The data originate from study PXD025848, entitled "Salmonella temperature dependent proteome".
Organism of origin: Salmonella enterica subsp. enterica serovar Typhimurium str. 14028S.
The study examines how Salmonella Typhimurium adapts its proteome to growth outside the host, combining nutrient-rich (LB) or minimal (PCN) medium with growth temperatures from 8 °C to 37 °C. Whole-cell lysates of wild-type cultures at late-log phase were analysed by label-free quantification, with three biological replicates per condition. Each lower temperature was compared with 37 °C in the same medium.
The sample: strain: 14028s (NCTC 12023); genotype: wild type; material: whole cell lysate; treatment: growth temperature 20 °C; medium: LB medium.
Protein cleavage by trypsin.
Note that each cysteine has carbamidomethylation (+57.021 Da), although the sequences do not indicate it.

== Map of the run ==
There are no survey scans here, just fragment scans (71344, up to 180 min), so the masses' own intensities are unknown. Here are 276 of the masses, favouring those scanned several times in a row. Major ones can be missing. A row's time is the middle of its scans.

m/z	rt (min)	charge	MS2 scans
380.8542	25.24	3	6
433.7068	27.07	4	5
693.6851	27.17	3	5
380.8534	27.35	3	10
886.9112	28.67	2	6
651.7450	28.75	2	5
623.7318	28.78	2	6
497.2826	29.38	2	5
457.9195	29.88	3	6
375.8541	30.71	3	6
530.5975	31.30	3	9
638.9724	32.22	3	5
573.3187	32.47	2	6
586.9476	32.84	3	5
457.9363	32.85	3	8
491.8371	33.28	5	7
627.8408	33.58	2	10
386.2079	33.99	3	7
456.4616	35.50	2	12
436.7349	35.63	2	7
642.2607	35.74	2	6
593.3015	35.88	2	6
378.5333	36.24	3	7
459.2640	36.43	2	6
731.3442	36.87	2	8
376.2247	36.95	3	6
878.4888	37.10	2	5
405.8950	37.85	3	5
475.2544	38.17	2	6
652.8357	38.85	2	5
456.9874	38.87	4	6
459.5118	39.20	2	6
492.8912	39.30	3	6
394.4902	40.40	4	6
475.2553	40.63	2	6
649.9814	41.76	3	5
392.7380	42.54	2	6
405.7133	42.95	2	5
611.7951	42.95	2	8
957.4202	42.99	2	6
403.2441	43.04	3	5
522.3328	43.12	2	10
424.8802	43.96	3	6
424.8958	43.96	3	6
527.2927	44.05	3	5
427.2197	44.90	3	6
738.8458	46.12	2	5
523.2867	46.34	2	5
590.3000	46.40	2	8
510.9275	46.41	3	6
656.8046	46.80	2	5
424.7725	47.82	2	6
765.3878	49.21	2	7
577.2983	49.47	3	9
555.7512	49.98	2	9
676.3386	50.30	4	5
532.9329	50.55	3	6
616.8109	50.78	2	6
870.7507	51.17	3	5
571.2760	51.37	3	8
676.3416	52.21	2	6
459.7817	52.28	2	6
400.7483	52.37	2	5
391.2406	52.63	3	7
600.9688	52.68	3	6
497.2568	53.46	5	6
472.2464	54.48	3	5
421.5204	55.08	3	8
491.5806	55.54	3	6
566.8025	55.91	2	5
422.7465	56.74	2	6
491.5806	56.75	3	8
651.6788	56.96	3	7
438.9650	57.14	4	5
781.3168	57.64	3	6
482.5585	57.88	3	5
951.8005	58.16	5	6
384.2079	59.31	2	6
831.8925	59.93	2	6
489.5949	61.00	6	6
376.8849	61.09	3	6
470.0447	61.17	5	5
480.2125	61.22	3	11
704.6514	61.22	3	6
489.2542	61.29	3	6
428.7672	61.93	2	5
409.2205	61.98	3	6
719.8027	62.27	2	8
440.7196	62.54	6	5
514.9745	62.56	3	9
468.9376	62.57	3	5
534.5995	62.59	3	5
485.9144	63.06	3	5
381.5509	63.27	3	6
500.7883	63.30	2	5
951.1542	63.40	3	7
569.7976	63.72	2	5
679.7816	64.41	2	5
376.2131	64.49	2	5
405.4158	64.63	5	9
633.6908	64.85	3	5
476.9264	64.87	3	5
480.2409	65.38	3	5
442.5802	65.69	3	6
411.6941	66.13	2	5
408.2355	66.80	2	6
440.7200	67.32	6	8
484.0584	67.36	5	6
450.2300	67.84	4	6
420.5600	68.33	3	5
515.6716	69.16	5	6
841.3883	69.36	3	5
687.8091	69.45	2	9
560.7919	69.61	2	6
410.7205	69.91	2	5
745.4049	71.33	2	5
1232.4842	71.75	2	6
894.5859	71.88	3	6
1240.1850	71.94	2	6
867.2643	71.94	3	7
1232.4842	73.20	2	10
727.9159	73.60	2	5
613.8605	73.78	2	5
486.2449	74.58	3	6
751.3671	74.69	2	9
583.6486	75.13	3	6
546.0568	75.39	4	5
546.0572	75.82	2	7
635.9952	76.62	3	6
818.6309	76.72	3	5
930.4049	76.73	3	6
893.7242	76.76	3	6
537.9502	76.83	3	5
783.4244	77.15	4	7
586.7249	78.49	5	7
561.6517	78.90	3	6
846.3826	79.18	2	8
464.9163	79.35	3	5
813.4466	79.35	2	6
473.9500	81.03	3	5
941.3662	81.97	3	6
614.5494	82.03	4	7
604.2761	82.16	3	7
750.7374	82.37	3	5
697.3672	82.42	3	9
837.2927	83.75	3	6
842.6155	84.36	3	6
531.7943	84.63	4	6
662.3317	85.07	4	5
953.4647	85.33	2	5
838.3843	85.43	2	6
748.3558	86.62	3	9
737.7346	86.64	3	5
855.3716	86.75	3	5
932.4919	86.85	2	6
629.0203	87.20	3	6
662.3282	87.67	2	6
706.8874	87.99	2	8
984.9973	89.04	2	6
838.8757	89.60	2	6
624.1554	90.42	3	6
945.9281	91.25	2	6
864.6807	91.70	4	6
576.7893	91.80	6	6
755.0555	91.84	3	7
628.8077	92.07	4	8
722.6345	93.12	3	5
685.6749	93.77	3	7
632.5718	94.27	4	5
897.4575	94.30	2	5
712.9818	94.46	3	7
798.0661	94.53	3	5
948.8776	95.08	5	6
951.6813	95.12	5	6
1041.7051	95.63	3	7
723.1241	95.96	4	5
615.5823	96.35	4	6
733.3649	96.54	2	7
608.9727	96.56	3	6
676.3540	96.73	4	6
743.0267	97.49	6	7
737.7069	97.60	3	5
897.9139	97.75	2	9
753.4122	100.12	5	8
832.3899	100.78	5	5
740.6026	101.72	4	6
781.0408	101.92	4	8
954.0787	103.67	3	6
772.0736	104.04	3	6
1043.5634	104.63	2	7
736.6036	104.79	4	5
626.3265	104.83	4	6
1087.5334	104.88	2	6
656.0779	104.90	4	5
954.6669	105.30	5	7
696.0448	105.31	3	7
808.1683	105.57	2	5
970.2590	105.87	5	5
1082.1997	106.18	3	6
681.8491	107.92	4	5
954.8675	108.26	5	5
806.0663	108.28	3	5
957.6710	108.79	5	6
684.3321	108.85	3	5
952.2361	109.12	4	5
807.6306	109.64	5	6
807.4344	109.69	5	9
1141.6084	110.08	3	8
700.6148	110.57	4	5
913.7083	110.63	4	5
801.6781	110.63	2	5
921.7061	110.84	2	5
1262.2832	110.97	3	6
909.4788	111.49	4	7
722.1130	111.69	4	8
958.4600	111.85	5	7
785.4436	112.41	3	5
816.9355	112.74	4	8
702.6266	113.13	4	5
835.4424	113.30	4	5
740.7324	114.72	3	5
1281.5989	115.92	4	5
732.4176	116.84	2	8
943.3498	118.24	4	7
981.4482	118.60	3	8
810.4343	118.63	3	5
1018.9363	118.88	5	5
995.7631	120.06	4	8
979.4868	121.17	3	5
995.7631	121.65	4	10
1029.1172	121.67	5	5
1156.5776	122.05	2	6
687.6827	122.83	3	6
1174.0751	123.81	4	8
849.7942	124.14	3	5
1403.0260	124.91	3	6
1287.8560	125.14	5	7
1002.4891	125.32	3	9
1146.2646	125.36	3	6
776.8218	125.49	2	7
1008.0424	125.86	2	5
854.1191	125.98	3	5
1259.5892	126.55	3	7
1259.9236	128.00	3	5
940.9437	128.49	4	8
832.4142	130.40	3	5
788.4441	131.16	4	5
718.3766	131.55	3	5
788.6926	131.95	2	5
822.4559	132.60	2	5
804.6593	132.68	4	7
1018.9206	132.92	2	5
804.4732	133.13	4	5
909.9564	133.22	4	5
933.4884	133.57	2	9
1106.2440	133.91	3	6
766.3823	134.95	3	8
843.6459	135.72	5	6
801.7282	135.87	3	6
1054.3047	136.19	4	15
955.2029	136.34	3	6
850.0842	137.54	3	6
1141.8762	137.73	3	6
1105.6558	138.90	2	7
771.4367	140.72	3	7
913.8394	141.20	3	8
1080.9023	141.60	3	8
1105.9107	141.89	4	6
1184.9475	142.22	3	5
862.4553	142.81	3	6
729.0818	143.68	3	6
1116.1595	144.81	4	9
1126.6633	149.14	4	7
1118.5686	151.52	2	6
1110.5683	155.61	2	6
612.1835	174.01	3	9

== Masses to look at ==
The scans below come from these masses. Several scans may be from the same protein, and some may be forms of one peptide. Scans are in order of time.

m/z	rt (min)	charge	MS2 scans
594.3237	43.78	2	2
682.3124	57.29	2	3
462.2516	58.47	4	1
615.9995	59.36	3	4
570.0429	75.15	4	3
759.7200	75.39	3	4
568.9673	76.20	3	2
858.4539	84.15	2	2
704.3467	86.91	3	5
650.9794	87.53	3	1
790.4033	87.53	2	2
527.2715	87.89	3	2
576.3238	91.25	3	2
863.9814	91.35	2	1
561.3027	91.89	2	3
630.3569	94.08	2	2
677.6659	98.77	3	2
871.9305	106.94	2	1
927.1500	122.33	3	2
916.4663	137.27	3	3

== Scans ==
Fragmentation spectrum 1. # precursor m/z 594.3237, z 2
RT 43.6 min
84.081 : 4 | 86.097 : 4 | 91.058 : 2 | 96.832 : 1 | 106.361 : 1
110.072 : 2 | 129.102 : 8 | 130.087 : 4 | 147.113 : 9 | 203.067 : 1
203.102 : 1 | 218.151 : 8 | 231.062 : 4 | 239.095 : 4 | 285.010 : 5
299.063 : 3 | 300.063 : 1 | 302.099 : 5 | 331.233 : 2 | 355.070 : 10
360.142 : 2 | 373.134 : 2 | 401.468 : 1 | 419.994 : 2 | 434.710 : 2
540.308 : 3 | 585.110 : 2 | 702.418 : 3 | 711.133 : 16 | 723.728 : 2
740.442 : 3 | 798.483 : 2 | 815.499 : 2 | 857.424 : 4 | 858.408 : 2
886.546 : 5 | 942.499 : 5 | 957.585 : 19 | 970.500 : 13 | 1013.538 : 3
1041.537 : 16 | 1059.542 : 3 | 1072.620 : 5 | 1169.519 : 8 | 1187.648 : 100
Peptide candidates: {"DDAAIRQSLAK": 0.99}
From: Thiol:disulfide interchange protein DsbC (dsbC, P55890)
Fragment assignments:
immonium K-NH3 84.08
immonium L/I 86.10
y1-H2O 129.10
y1-NH3 130.09
y1 147.11
a2 203.07
y2 218.15
b2 231.06
b3 302.10
y3 331.23
b4 373.13
y6 702.42
y7-NH3 798.48
y7 815.50
b8 857.42
y8 886.55
a9 942.50
y9 957.59
b9 970.50
a10 1013.54
b10 1041.54
y10 1072.62

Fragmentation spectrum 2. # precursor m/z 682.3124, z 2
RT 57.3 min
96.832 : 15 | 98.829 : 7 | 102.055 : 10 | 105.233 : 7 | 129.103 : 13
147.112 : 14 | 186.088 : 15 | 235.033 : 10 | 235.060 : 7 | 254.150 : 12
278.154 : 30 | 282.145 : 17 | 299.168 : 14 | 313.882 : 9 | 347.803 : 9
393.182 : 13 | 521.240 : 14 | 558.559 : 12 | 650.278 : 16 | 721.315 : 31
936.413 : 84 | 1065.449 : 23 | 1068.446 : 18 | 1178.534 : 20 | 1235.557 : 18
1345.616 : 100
Peptide candidates: {"QGLESQAEQDMK": 0.99}
From: Thiol:disulfide interchange protein DsbC (dsbC, P55890)
Fragment assignments:
immonium E 102.06
y1-H2O 129.10
y1 147.11
b2 186.09
y2 278.15
b3-NH3 282.15
b3 299.17
y3 393.18
y4 521.24
y5 650.28
y6 721.32
y8 936.41
y9 1065.45
b10-H2O 1068.45
y10 1178.53
y11 1235.56

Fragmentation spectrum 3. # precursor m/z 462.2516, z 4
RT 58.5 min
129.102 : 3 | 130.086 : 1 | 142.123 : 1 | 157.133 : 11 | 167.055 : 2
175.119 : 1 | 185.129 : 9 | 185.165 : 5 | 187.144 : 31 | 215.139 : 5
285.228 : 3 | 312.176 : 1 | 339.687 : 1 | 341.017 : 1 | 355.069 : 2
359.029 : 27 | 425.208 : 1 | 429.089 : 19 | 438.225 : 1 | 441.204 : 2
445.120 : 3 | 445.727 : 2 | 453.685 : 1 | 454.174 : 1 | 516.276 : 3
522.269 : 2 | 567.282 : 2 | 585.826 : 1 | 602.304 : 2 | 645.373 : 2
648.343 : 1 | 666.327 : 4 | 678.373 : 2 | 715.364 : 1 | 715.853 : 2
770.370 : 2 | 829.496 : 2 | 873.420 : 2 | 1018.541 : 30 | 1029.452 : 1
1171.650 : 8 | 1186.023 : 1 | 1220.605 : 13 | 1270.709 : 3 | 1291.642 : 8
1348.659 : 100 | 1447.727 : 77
Peptide candidates: {"TIALVGASDKPDRPSYR": 0.99}
From: Cytoplasmic protein (STM14_1223, A0A0F6AZP2)
Fragment assignments:
internal IA-CO 157.13
y1 175.12
internal IA 185.13
a2 187.14
b2 215.14
y5²⁺ 339.69
y7²⁺ 445.73
y4 522.27
y9²⁺ 567.28
y12-NH3²⁺ 666.33
y5 678.37
y13-H2O²⁺ 715.36
y13-NH3²⁺ 715.85
y7-NH3 873.42
y8 1018.54
y10 1220.61
y11 1291.64
y12 1348.66
y13 1447.73

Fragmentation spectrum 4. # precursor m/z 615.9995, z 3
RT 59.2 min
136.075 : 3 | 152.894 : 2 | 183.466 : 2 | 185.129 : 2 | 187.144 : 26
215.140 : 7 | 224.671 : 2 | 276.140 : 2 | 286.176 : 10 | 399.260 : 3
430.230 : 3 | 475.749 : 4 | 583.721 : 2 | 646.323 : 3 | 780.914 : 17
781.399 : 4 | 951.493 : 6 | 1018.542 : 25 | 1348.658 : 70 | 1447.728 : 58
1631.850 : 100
Same neutral mass as scan 3, at another charge. The peaks in common include scan 3's b2, y8, y12 and y13.
Peptide candidates: {"TIALVGASDKPDRPSYR": 0.90}
From: Cytoplasmic protein (STM14_1223, A0A0F6AZP2)
Fragment assignments:
immonium Y 136.08
internal IA 185.13
a2 187.14
b2 215.14
b3 286.18
b4 399.26
y11²⁺ 646.32
y14²⁺ 780.91
y8 1018.54
y12 1348.66
y13 1447.73
y15 1631.85

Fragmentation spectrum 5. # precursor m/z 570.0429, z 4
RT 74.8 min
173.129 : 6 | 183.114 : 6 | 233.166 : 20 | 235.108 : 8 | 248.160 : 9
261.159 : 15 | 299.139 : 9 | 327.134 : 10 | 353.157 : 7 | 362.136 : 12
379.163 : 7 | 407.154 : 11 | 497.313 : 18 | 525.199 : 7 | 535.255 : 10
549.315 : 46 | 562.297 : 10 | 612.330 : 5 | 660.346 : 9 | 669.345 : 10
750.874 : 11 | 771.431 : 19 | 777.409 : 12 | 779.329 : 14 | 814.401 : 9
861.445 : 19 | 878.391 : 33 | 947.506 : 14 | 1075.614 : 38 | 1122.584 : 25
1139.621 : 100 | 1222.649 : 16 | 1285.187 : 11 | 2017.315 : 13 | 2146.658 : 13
Peptide candidates: {"HIIQGPMYDVSGAHPVNVTNK": 0.90}
From: Thiol:disulfide interchange protein DsbC (dsbC, P55890)
Fragment assignments:
y2 261.16
internal SGAH 353.16
b15³⁺ 535.26
b5 549.32
y11²⁺ 562.30
y13-H2O²⁺ 660.35
y13²⁺ 669.35
y14²⁺ 750.87
y7 771.43
b7 777.41
y12 1222.65

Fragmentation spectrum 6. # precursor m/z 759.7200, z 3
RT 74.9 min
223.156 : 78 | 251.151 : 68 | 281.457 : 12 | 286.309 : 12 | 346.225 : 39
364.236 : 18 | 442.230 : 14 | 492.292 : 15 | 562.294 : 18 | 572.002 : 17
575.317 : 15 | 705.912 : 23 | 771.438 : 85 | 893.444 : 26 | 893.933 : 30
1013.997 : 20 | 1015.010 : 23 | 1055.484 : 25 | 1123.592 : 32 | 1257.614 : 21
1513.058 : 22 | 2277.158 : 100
Peptide candidates: {"HIIQGPMYDVSGAHPVNVTNK": 0.90}
From: Thiol:disulfide interchange protein DsbC (dsbC, P55890)
Fragment assignments:
a2 223.16
b2 251.15
b3-H2O 346.23
b3 364.24
b4 492.29
y11²⁺ 562.29
y5 575.32
y7 771.44
y17²⁺ 893.44
y19²⁺ 1014.00
b9 1055.48
y11 1123.59
prec 2277.16

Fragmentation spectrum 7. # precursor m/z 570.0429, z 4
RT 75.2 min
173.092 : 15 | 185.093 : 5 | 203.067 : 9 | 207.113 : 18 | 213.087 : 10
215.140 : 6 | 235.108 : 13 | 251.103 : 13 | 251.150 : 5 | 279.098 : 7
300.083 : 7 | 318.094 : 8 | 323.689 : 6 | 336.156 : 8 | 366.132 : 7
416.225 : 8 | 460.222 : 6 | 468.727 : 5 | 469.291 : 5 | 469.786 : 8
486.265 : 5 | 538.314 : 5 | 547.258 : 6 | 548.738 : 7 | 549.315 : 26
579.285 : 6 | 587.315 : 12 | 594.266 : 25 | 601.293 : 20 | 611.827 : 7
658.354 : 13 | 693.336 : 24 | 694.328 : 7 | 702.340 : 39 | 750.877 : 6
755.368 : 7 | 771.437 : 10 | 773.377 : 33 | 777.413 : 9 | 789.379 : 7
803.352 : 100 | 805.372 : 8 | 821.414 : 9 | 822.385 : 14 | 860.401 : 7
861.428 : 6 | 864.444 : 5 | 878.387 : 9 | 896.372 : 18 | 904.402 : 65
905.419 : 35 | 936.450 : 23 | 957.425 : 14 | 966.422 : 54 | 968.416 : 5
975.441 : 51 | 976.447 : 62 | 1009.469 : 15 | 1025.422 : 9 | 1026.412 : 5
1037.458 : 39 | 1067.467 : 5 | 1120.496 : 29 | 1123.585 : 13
Same precursor as scan 5 and at about the same time. The peaks in common include that scan's b5, b7, y7 and y14²⁺.
Peptide candidates: {"HIIQGPMYDVSGAHPVNVTNK": 0.90}
From: Thiol:disulfide interchange protein DsbC (dsbC, P55890)
Fragment assignments:
y3-NH3²⁺ 173.09
b2 251.15
b6²⁺ 323.69
b5 549.32
y12²⁺ 611.83
y14²⁺ 750.88
y7 771.44
b7 777.41
y11 1123.59

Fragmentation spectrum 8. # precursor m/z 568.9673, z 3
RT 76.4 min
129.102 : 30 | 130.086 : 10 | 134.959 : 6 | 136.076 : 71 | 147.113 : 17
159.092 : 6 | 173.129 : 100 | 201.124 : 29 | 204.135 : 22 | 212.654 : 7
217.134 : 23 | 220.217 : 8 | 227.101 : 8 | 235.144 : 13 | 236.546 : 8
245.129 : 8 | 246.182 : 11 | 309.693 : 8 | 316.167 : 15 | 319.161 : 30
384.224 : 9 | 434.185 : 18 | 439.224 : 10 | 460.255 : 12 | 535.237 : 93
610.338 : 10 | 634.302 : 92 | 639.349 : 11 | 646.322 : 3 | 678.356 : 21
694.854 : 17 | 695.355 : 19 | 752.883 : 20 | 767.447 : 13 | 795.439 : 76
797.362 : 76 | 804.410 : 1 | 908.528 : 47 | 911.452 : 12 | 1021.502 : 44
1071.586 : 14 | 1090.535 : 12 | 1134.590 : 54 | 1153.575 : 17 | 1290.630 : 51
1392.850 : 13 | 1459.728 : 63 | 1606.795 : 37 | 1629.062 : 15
Peptide candidates: {"TVLTHSGVLYVTDDGK": 0.99}
From: Thiol:disulfide interchange protein DsbC (dsbC, P55890)
Fragment assignments:
y1-H2O 129.10
y1-NH3 130.09
immonium Y 136.08
y1 147.11
a2 173.13
b2 201.12
y2 204.14
y3 319.16
y4 434.19
y5 535.24
y6 634.30
b6 639.35
b7-H2O 678.36
y14²⁺ 752.88
a8 767.45
b8 795.44
y7 797.36
b9 908.53
b10 1071.59
y11 1153.58
y12 1290.63

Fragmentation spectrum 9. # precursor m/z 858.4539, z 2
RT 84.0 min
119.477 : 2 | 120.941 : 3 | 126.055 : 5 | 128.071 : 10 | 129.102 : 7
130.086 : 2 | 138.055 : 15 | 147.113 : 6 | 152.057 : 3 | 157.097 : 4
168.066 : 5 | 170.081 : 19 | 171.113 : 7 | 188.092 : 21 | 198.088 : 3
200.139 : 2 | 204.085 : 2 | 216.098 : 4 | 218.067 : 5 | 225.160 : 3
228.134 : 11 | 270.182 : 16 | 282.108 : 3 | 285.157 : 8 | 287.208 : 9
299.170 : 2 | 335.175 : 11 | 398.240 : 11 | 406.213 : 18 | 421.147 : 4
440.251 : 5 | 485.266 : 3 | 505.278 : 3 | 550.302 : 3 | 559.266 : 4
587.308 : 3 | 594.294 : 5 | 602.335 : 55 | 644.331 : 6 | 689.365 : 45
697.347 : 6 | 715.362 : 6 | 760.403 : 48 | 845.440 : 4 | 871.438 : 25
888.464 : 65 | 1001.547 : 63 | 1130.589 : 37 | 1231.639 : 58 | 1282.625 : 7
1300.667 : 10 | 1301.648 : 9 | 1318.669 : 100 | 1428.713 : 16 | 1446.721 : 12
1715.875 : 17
Peptide candidates: {"LGVQSTEIQASPVAGMK": 0.99}
From: Thiol:disulfide interchange protein DsbC (dsbC, P55890)
Fragment assignments:
y1-H2O 129.10
y1-NH3 130.09
y1 147.11
internal GV 157.10
b2 171.11
internal QS-H2O 198.09
internal VQ-CO 200.14
internal QS 216.10
internal VQ 228.13
b3 270.18
internal GVQ 285.16
y3 335.18
b4 398.24
y4 406.21
y5 505.28
y6 602.34
y7 689.37
b7-H2O 697.35
b7 715.36
y8 760.40
y9-NH3 871.44
y9 888.46
y10 1001.55
y11 1130.59
y12 1231.64
y13-H2O 1300.67
y13-NH3 1301.65
y13 1318.67
y14-H2O 1428.71
y14 1446.72

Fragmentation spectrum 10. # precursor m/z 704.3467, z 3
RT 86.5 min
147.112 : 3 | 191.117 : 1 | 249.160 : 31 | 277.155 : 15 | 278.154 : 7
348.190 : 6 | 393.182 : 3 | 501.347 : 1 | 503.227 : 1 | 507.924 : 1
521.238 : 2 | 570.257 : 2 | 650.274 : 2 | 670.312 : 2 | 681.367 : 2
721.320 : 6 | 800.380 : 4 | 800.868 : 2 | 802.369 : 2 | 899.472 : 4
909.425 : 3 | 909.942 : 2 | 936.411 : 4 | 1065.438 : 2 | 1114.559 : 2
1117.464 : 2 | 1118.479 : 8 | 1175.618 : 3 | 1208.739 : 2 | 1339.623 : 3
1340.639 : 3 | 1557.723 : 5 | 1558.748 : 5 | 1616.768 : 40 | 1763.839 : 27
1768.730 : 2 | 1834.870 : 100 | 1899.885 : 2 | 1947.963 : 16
Relative to scan 2, this peptide measures about 747.41 Da heavier. The peaks in common include scan 2's y1, y2, y3, y4, y5, y6, y8 and y9.
Peptide candidates: {"YLAFPRQGLESQAEQDMK": 0.99}
From: Thiol:disulfide interchange protein DsbC (dsbC, P55890)
Fragment assignments:
y1 147.11
a2 249.16
b2 277.16
y2 278.15
b3 348.19
y3 393.18
y4-H2O 503.23
y4 521.24
y5 650.27
internal PRQGLE 681.37
y6 721.32
y14-NH3²⁺ 800.38
y16-NH3²⁺ 909.43
y8 936.41
y9 1065.44
b10 1175.62
y14 1616.77
y15 1763.84
y16 1834.87
y17 1947.96

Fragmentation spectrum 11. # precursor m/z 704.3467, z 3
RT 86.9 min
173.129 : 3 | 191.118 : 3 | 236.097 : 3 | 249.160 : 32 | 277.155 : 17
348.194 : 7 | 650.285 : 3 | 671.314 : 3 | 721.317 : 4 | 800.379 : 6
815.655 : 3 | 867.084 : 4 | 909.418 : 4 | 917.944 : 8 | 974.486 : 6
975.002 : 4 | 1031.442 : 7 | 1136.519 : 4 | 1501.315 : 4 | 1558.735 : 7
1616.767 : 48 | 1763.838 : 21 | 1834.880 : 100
The same precursor as scan 10 and at about the same time. The peaks in common include scan 10's b2, b3, y5, y6, y14, y15 and y16.
Peptide candidates: {"YLAFPRQGLESQAEQDMK": 0.90}
From: Thiol:disulfide interchange protein DsbC (dsbC, P55890)
Fragment assignments:
a2 249.16
b2 277.16
b3 348.19
y5 650.29
y6 721.32
y14-NH3²⁺ 800.38
y16-NH3²⁺ 909.42
y16²⁺ 917.94
y17²⁺ 974.49
y14 1616.77
y15 1763.84
y16 1834.88

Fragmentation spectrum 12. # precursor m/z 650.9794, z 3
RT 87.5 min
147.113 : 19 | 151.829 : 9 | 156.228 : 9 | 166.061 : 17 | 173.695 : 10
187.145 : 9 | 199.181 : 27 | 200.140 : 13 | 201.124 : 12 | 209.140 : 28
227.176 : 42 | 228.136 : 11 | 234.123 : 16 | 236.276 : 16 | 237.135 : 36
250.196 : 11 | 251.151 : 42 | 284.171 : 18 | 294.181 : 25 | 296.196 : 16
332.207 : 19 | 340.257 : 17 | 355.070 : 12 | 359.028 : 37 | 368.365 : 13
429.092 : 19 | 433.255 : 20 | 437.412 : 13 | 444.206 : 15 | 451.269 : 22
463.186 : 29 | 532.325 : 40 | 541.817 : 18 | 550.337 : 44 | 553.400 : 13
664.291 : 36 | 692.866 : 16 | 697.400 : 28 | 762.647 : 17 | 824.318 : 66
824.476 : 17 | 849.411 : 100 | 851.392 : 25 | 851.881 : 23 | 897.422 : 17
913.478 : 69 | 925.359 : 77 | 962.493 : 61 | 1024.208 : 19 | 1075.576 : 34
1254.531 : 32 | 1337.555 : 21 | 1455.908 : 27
Peptide candidates: {"HVITVFTDITCGYCHK": 0.99}
From: Thiol:disulfide interchange protein DsbC (dsbC, P55890)
Fragment assignments:
y1 147.11
internal TV 201.12
a2 209.14
b2 237.14
y2 284.17
b3-H2O 332.21
b4-H2O 433.26
y3 444.21
b4 451.27
y7²⁺ 463.19
b5-H2O 532.33
b5 550.34
y5 664.29
b6 697.40
y6 824.32
b8 913.48
y7 925.36
y10 1254.53

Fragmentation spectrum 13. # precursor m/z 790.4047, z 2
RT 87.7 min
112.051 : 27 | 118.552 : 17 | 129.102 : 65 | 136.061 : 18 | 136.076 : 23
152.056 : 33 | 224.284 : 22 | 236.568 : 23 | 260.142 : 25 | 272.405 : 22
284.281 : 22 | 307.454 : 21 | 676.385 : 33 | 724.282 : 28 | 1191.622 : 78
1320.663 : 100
Peptide candidates: {"MKETDIADVLTSTR": 0.60}
From: Cytoplasmic protein (STM14_1223, A0A0F6AZP2), if the peptide is right
Fragment assignments:
b2 260.14
y11 1191.62
y12 1320.66

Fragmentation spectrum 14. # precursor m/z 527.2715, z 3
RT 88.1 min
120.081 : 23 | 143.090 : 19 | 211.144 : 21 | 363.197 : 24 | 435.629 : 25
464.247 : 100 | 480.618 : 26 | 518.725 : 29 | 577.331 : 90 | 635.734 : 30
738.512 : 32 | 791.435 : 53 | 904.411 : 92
Peptide candidates: {"MKETDIADVLTSTR": 0.90}
From: Cytoplasmic protein (STM14_1223, A0A0F6AZP2)
Fragment assignments:
y3 363.20
y4 464.25
y5 577.33
y7 791.44
b8 904.41

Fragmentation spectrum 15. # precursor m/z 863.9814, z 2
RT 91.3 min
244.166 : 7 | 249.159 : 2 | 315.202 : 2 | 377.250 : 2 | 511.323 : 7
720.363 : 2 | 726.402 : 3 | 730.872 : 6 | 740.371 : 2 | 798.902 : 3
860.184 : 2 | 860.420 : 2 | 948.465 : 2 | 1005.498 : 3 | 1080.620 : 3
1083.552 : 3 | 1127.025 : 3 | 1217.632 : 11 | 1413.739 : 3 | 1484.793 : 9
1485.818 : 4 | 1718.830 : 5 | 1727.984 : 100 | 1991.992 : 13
Peptide candidates: {"YLLEQGYHVIPVAPK": 0.90}
From: Cytoplasmic protein (STM14_1223, A0A0F6AZP2)
Fragment assignments:
y2 244.17
a2 249.16
y3 315.20
y5 511.32
y10 1080.62

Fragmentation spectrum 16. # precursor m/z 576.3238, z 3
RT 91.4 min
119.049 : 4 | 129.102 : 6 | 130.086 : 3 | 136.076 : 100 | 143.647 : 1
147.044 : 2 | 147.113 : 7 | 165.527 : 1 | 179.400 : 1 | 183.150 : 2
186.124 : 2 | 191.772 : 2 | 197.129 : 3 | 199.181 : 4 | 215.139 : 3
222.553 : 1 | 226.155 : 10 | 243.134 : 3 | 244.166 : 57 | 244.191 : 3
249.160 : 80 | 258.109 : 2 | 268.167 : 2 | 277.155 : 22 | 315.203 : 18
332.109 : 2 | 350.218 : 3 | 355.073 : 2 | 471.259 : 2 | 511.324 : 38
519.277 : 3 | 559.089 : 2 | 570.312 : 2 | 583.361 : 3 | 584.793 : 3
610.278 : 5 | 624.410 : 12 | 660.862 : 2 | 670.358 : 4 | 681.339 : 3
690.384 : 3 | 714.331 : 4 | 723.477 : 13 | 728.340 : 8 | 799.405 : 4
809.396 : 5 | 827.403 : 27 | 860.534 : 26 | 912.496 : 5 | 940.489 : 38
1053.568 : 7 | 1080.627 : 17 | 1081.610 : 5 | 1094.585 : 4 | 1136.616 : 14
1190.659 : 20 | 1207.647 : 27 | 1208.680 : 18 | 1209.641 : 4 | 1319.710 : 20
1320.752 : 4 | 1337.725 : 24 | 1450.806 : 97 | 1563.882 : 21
Same neutral mass as scan 15, at another charge and at about the same time. Shared peaks include that scan's y2, y3, y5 and y10.
Peptide candidates: {"YLLEQGYHVIPVAPK": 0.99}
From: Cytoplasmic protein (STM14_1223, A0A0F6AZP2)
Fragment assignments:
y1-H2O 129.10
y1-NH3 130.09
immonium Y 136.08
y1 147.11
internal PV 197.13
internal LE-CO 215.14
y2-H2O 226.16
internal LE 243.13
y2 244.17
a2 249.16
internal EQ 258.11
internal PVA 268.17
b2 277.16
y3 315.20
internal HVI 350.22
y5 511.32
b4 519.28
y6 624.41
y7 723.48
y8 860.53
y10 1080.63
y11 1208.68
y12-H2O 1319.71
y12 1337.73
y13 1450.81
y14 1563.88

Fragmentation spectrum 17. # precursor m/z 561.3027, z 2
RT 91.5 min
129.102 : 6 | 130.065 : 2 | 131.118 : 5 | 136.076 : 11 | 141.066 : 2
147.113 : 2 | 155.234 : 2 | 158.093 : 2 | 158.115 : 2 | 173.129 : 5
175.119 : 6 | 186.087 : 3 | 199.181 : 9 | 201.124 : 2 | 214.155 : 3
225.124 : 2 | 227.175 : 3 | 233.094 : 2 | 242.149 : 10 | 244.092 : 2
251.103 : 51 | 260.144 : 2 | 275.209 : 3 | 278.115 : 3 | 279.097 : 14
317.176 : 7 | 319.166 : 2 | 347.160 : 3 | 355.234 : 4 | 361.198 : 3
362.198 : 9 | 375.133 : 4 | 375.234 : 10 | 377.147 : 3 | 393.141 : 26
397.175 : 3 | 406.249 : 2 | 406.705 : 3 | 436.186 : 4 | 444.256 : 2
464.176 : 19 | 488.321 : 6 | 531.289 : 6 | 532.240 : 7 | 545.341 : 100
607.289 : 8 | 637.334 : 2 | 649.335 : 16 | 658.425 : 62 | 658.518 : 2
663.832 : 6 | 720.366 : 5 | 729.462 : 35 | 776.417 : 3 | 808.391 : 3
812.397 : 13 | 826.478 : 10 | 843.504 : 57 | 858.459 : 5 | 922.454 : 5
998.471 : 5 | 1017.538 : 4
Peptide candidates: {"DYNALGITVR": 0.99}
From: Thiol:disulfide interchange protein DsbC (dsbC, P55890)
Fragment assignments:
immonium Y 136.08
y1-NH3 158.09
internal TV-CO 173.13
y1 175.12
internal NA 186.09
internal TV 201.12
a2 251.10
internal YN 278.12
b2 279.10
b3-H2O 375.13
y3 375.23
b3 393.14
a4 436.19
b4 464.18
y4 488.32
y5 545.34
y6 658.43
y7 729.46
y8-NH3 826.48
y8 843.50
Another precursor seems to contribute: IQLIGGTWYGGEMKK (3+), giving y1 147.11, b2 242.15, y2 275.21, b3 355.23, y3 406.25, y6 649.34, y7 812.40, y8 998.47

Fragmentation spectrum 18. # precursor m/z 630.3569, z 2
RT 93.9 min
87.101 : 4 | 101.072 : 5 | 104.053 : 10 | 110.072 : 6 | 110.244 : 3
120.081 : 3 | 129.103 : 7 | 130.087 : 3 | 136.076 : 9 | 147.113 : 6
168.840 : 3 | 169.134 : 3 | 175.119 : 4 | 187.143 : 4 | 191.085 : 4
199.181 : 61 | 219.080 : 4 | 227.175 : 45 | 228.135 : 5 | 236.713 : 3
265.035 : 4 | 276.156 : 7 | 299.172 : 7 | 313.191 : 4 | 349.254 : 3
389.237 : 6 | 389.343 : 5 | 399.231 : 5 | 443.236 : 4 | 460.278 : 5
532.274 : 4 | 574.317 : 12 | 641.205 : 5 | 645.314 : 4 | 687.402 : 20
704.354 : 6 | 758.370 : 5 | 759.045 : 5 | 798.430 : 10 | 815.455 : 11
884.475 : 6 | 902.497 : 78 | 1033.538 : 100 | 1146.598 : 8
Peptide candidates: {"LLMSQLNALEK": 0.99}
From: Thiol:disulfide interchange protein DsbC (dsbC, P55890)
Fragment assignments:
immonium Q 101.07
immonium M 104.05
y1-H2O 129.10
y1-NH3 130.09
y1 147.11
internal MS-CO 191.09
a2 199.18
internal MS 219.08
b2 227.18
internal LN 228.14
y2 276.16
internal LNA 299.17
y3 389.24
y7-H2O²⁺ 399.23
y8-NH3²⁺ 443.24
y4 460.28
y5 574.32
y6 687.40
y7-NH3 798.43
y7 815.46
y8-H2O 884.48
y8 902.50
y9 1033.54
y10 1146.60

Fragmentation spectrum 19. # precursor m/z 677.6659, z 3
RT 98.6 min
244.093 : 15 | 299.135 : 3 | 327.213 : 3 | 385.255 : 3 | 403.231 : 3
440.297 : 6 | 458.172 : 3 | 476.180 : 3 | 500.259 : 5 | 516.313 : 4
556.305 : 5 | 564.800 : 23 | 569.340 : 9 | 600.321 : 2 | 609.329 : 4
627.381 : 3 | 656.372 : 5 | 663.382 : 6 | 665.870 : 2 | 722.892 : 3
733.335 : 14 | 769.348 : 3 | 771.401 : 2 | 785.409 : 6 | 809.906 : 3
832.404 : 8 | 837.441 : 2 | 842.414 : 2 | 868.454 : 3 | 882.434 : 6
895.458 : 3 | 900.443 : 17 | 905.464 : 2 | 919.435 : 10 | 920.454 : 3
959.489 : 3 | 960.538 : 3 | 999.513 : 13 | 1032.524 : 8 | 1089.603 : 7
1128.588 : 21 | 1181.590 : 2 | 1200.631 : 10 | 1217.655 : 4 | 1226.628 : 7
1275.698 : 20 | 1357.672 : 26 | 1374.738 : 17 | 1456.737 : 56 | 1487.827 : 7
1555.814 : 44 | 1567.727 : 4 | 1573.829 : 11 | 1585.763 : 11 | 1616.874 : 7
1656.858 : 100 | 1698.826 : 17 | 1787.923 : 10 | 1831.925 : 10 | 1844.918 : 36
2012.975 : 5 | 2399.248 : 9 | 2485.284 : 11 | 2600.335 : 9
Peptide candidates: {"DAGMTVVMDRCPAIEIPR": 0.99}
From: Cytoplasmic protein (STM14_1223, A0A0F6AZP2)
Fragment assignments:
b3 244.09
y3 385.26
b5-H2O 458.17
b5 476.18
y9²⁺ 556.31
y5 627.38
y10 1226.63
y11 1357.67
y12 1456.74
y13 1555.81
y14 1656.86
y16 1844.92

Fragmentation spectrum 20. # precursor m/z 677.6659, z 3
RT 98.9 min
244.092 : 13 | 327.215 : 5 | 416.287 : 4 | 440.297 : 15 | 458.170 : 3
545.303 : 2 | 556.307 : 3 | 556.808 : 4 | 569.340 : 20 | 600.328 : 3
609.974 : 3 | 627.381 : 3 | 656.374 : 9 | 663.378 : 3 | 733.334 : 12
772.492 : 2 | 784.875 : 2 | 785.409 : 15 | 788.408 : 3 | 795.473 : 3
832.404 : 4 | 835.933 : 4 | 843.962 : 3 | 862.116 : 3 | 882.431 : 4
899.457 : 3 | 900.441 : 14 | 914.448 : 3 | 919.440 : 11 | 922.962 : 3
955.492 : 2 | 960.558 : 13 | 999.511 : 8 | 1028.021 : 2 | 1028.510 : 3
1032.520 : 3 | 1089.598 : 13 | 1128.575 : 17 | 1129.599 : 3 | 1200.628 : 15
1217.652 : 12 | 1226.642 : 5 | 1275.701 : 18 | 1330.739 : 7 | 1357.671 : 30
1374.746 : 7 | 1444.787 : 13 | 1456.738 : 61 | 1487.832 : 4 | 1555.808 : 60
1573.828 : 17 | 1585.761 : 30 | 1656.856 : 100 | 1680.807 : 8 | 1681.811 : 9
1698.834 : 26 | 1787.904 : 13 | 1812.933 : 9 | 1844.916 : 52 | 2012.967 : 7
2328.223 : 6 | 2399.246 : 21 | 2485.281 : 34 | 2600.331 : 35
Same precursor as scan 19 and at about the same time. Recurring here: that scan's y5, y9²⁺, y10, y11, y12, y13, y14 and y16.
Peptide candidates: {"DAGMTVVMDRCPAIEIPR": 0.99}
From: Cytoplasmic protein (STM14_1223, A0A0F6AZP2)
Fragment assignments:
b3 244.09
b5-H2O 458.17
y9²⁺ 556.31
y5 627.38
y7 795.47
y16-NH3²⁺ 914.45
y16²⁺ 922.96
y10 1226.64
y11 1357.67
y12 1456.74
y13 1555.81
y14 1656.86
y15 1787.90
y16 1844.92

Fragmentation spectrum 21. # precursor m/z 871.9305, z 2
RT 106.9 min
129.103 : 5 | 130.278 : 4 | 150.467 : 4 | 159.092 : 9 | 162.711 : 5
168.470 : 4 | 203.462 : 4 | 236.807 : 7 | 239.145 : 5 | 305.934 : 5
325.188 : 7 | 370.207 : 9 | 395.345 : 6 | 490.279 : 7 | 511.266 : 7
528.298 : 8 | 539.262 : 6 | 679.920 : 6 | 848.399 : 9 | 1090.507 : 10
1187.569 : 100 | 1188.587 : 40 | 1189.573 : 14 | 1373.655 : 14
Peptide candidates: {"LAANWPLEQDDMLAR": 0.90}
From: Oxidoreductase component (ycdY, A0A0F6AZW5)
Fragment assignments:
immonium W 159.09
b4 370.21
y4 490.28
internal NWPL 511.27
b5-NH3 539.26
y7 848.40
y9 1090.51
y10 1187.57
y11 1373.66

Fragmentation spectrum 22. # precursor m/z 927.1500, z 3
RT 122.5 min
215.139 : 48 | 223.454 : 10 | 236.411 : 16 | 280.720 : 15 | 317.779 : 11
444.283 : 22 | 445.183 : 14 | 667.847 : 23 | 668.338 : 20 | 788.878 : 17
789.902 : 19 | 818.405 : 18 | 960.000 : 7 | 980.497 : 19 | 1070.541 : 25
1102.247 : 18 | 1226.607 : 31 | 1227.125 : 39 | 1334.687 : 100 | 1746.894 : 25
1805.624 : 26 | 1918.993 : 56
Peptide candidates: {"TLLGQQGYATLADIPEKVDMVDVFR": 0.90}
From: Cytoplasmic protein (STM14_1223, A0A0F6AZP2)
Fragment assignments:
b2 215.14
y11²⁺ 667.85
y17²⁺ 960.00
y8 980.50
y22²⁺ 1226.61
y11 1334.69
y15 1746.89
y17 1918.99

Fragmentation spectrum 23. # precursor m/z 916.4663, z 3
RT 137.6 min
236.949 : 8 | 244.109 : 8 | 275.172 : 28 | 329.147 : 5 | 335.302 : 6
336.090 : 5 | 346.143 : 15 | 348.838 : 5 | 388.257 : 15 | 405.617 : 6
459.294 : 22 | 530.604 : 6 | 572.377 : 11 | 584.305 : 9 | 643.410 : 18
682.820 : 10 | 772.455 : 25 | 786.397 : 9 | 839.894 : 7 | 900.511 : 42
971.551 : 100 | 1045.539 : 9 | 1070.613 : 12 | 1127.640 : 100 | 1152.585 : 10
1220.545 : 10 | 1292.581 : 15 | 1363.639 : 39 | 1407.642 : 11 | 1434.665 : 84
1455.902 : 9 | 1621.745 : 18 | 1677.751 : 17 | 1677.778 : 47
Peptide candidates: {"VDMVDVFRNSEAAWGVAQEAIAIGAK": 0.99}
From: Cytoplasmic protein (STM14_1223, A0A0F6AZP2)
Fragment assignments:
internal WG 244.11
y3 275.17
internal AQE 329.15
b3 346.14
y4 388.26
y5 459.29
y6 572.38
y7 643.41
y8 772.46
y9 900.51
y10 971.55
y11 1070.61
y12 1127.64
b11 1292.58
b12 1363.64
b13 1434.67
b15 1677.78

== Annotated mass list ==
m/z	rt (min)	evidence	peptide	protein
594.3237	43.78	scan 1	DDAAIRQSLAK	dsbC
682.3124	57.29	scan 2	QGLESQAEQDMK	dsbC
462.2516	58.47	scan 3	TIALVGASDKPDRPSYR	Cytoplasmic protein (A0A0F6AZP2)
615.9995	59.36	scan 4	TIALVGASDKPDRPSYR	Cytoplasmic protein (A0A0F6AZP2)
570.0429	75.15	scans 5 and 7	HIIQGPMYDVSGAHPVNVTNK	dsbC
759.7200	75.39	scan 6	HIIQGPMYDVSGAHPVNVTNK	dsbC
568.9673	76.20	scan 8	TVLTHSGVLYVTDDGK	dsbC
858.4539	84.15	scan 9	LGVQSTEIQASPVAGMK	dsbC
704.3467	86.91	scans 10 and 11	YLAFPRQGLESQAEQDMK	dsbC
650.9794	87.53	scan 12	HVITVFTDITCGYCHK	dsbC
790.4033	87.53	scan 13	MKETDIADVLTSTR (uncertain)	Cytoplasmic protein (A0A0F6AZP2), if the peptide is right
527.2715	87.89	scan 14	MKETDIADVLTSTR	Cytoplasmic protein (A0A0F6AZP2)
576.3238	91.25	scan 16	YLLEQGYHVIPVAPK	Cytoplasmic protein (A0A0F6AZP2)
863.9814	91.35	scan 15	YLLEQGYHVIPVAPK	Cytoplasmic protein (A0A0F6AZP2)
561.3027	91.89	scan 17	DYNALGITVR	dsbC
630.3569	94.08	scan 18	LLMSQLNALEK	dsbC
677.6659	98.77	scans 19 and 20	DAGMTVVMDRCPAIEIPR	Cytoplasmic protein (A0A0F6AZP2)
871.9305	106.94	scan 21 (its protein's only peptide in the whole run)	LAANWPLEQDDMLAR	ycdY (rests on one peptide)
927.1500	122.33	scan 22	TLLGQQGYATLADIPEKVDMVDVFR	Cytoplasmic protein (A0A0F6AZP2)
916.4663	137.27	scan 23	VDMVDVFRNSEAAWGVAQEAIAIGAK	Cytoplasmic protein (A0A0F6AZP2)

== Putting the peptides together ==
- Scans 1, 2, 5, 6, 7, 8, 9, 10, 11, 12, 17 and 18: 9 peptides of Thiol:disulfide interchange protein DsbC (dsbC, P55890). These scans cover residues 22-97, 109-124 and 131-158 of its 237 residues.
- Scans 3, 4, 14, 15, 16, 19, 20, 22 and 23: 6 peptides of Cytoplasmic protein (STM14_1223, A0A0F6AZP2). These scans cover residues 2-32, 36-50, 55-97 and 116-133 of its 138 residues. Scan 13 may belong here too.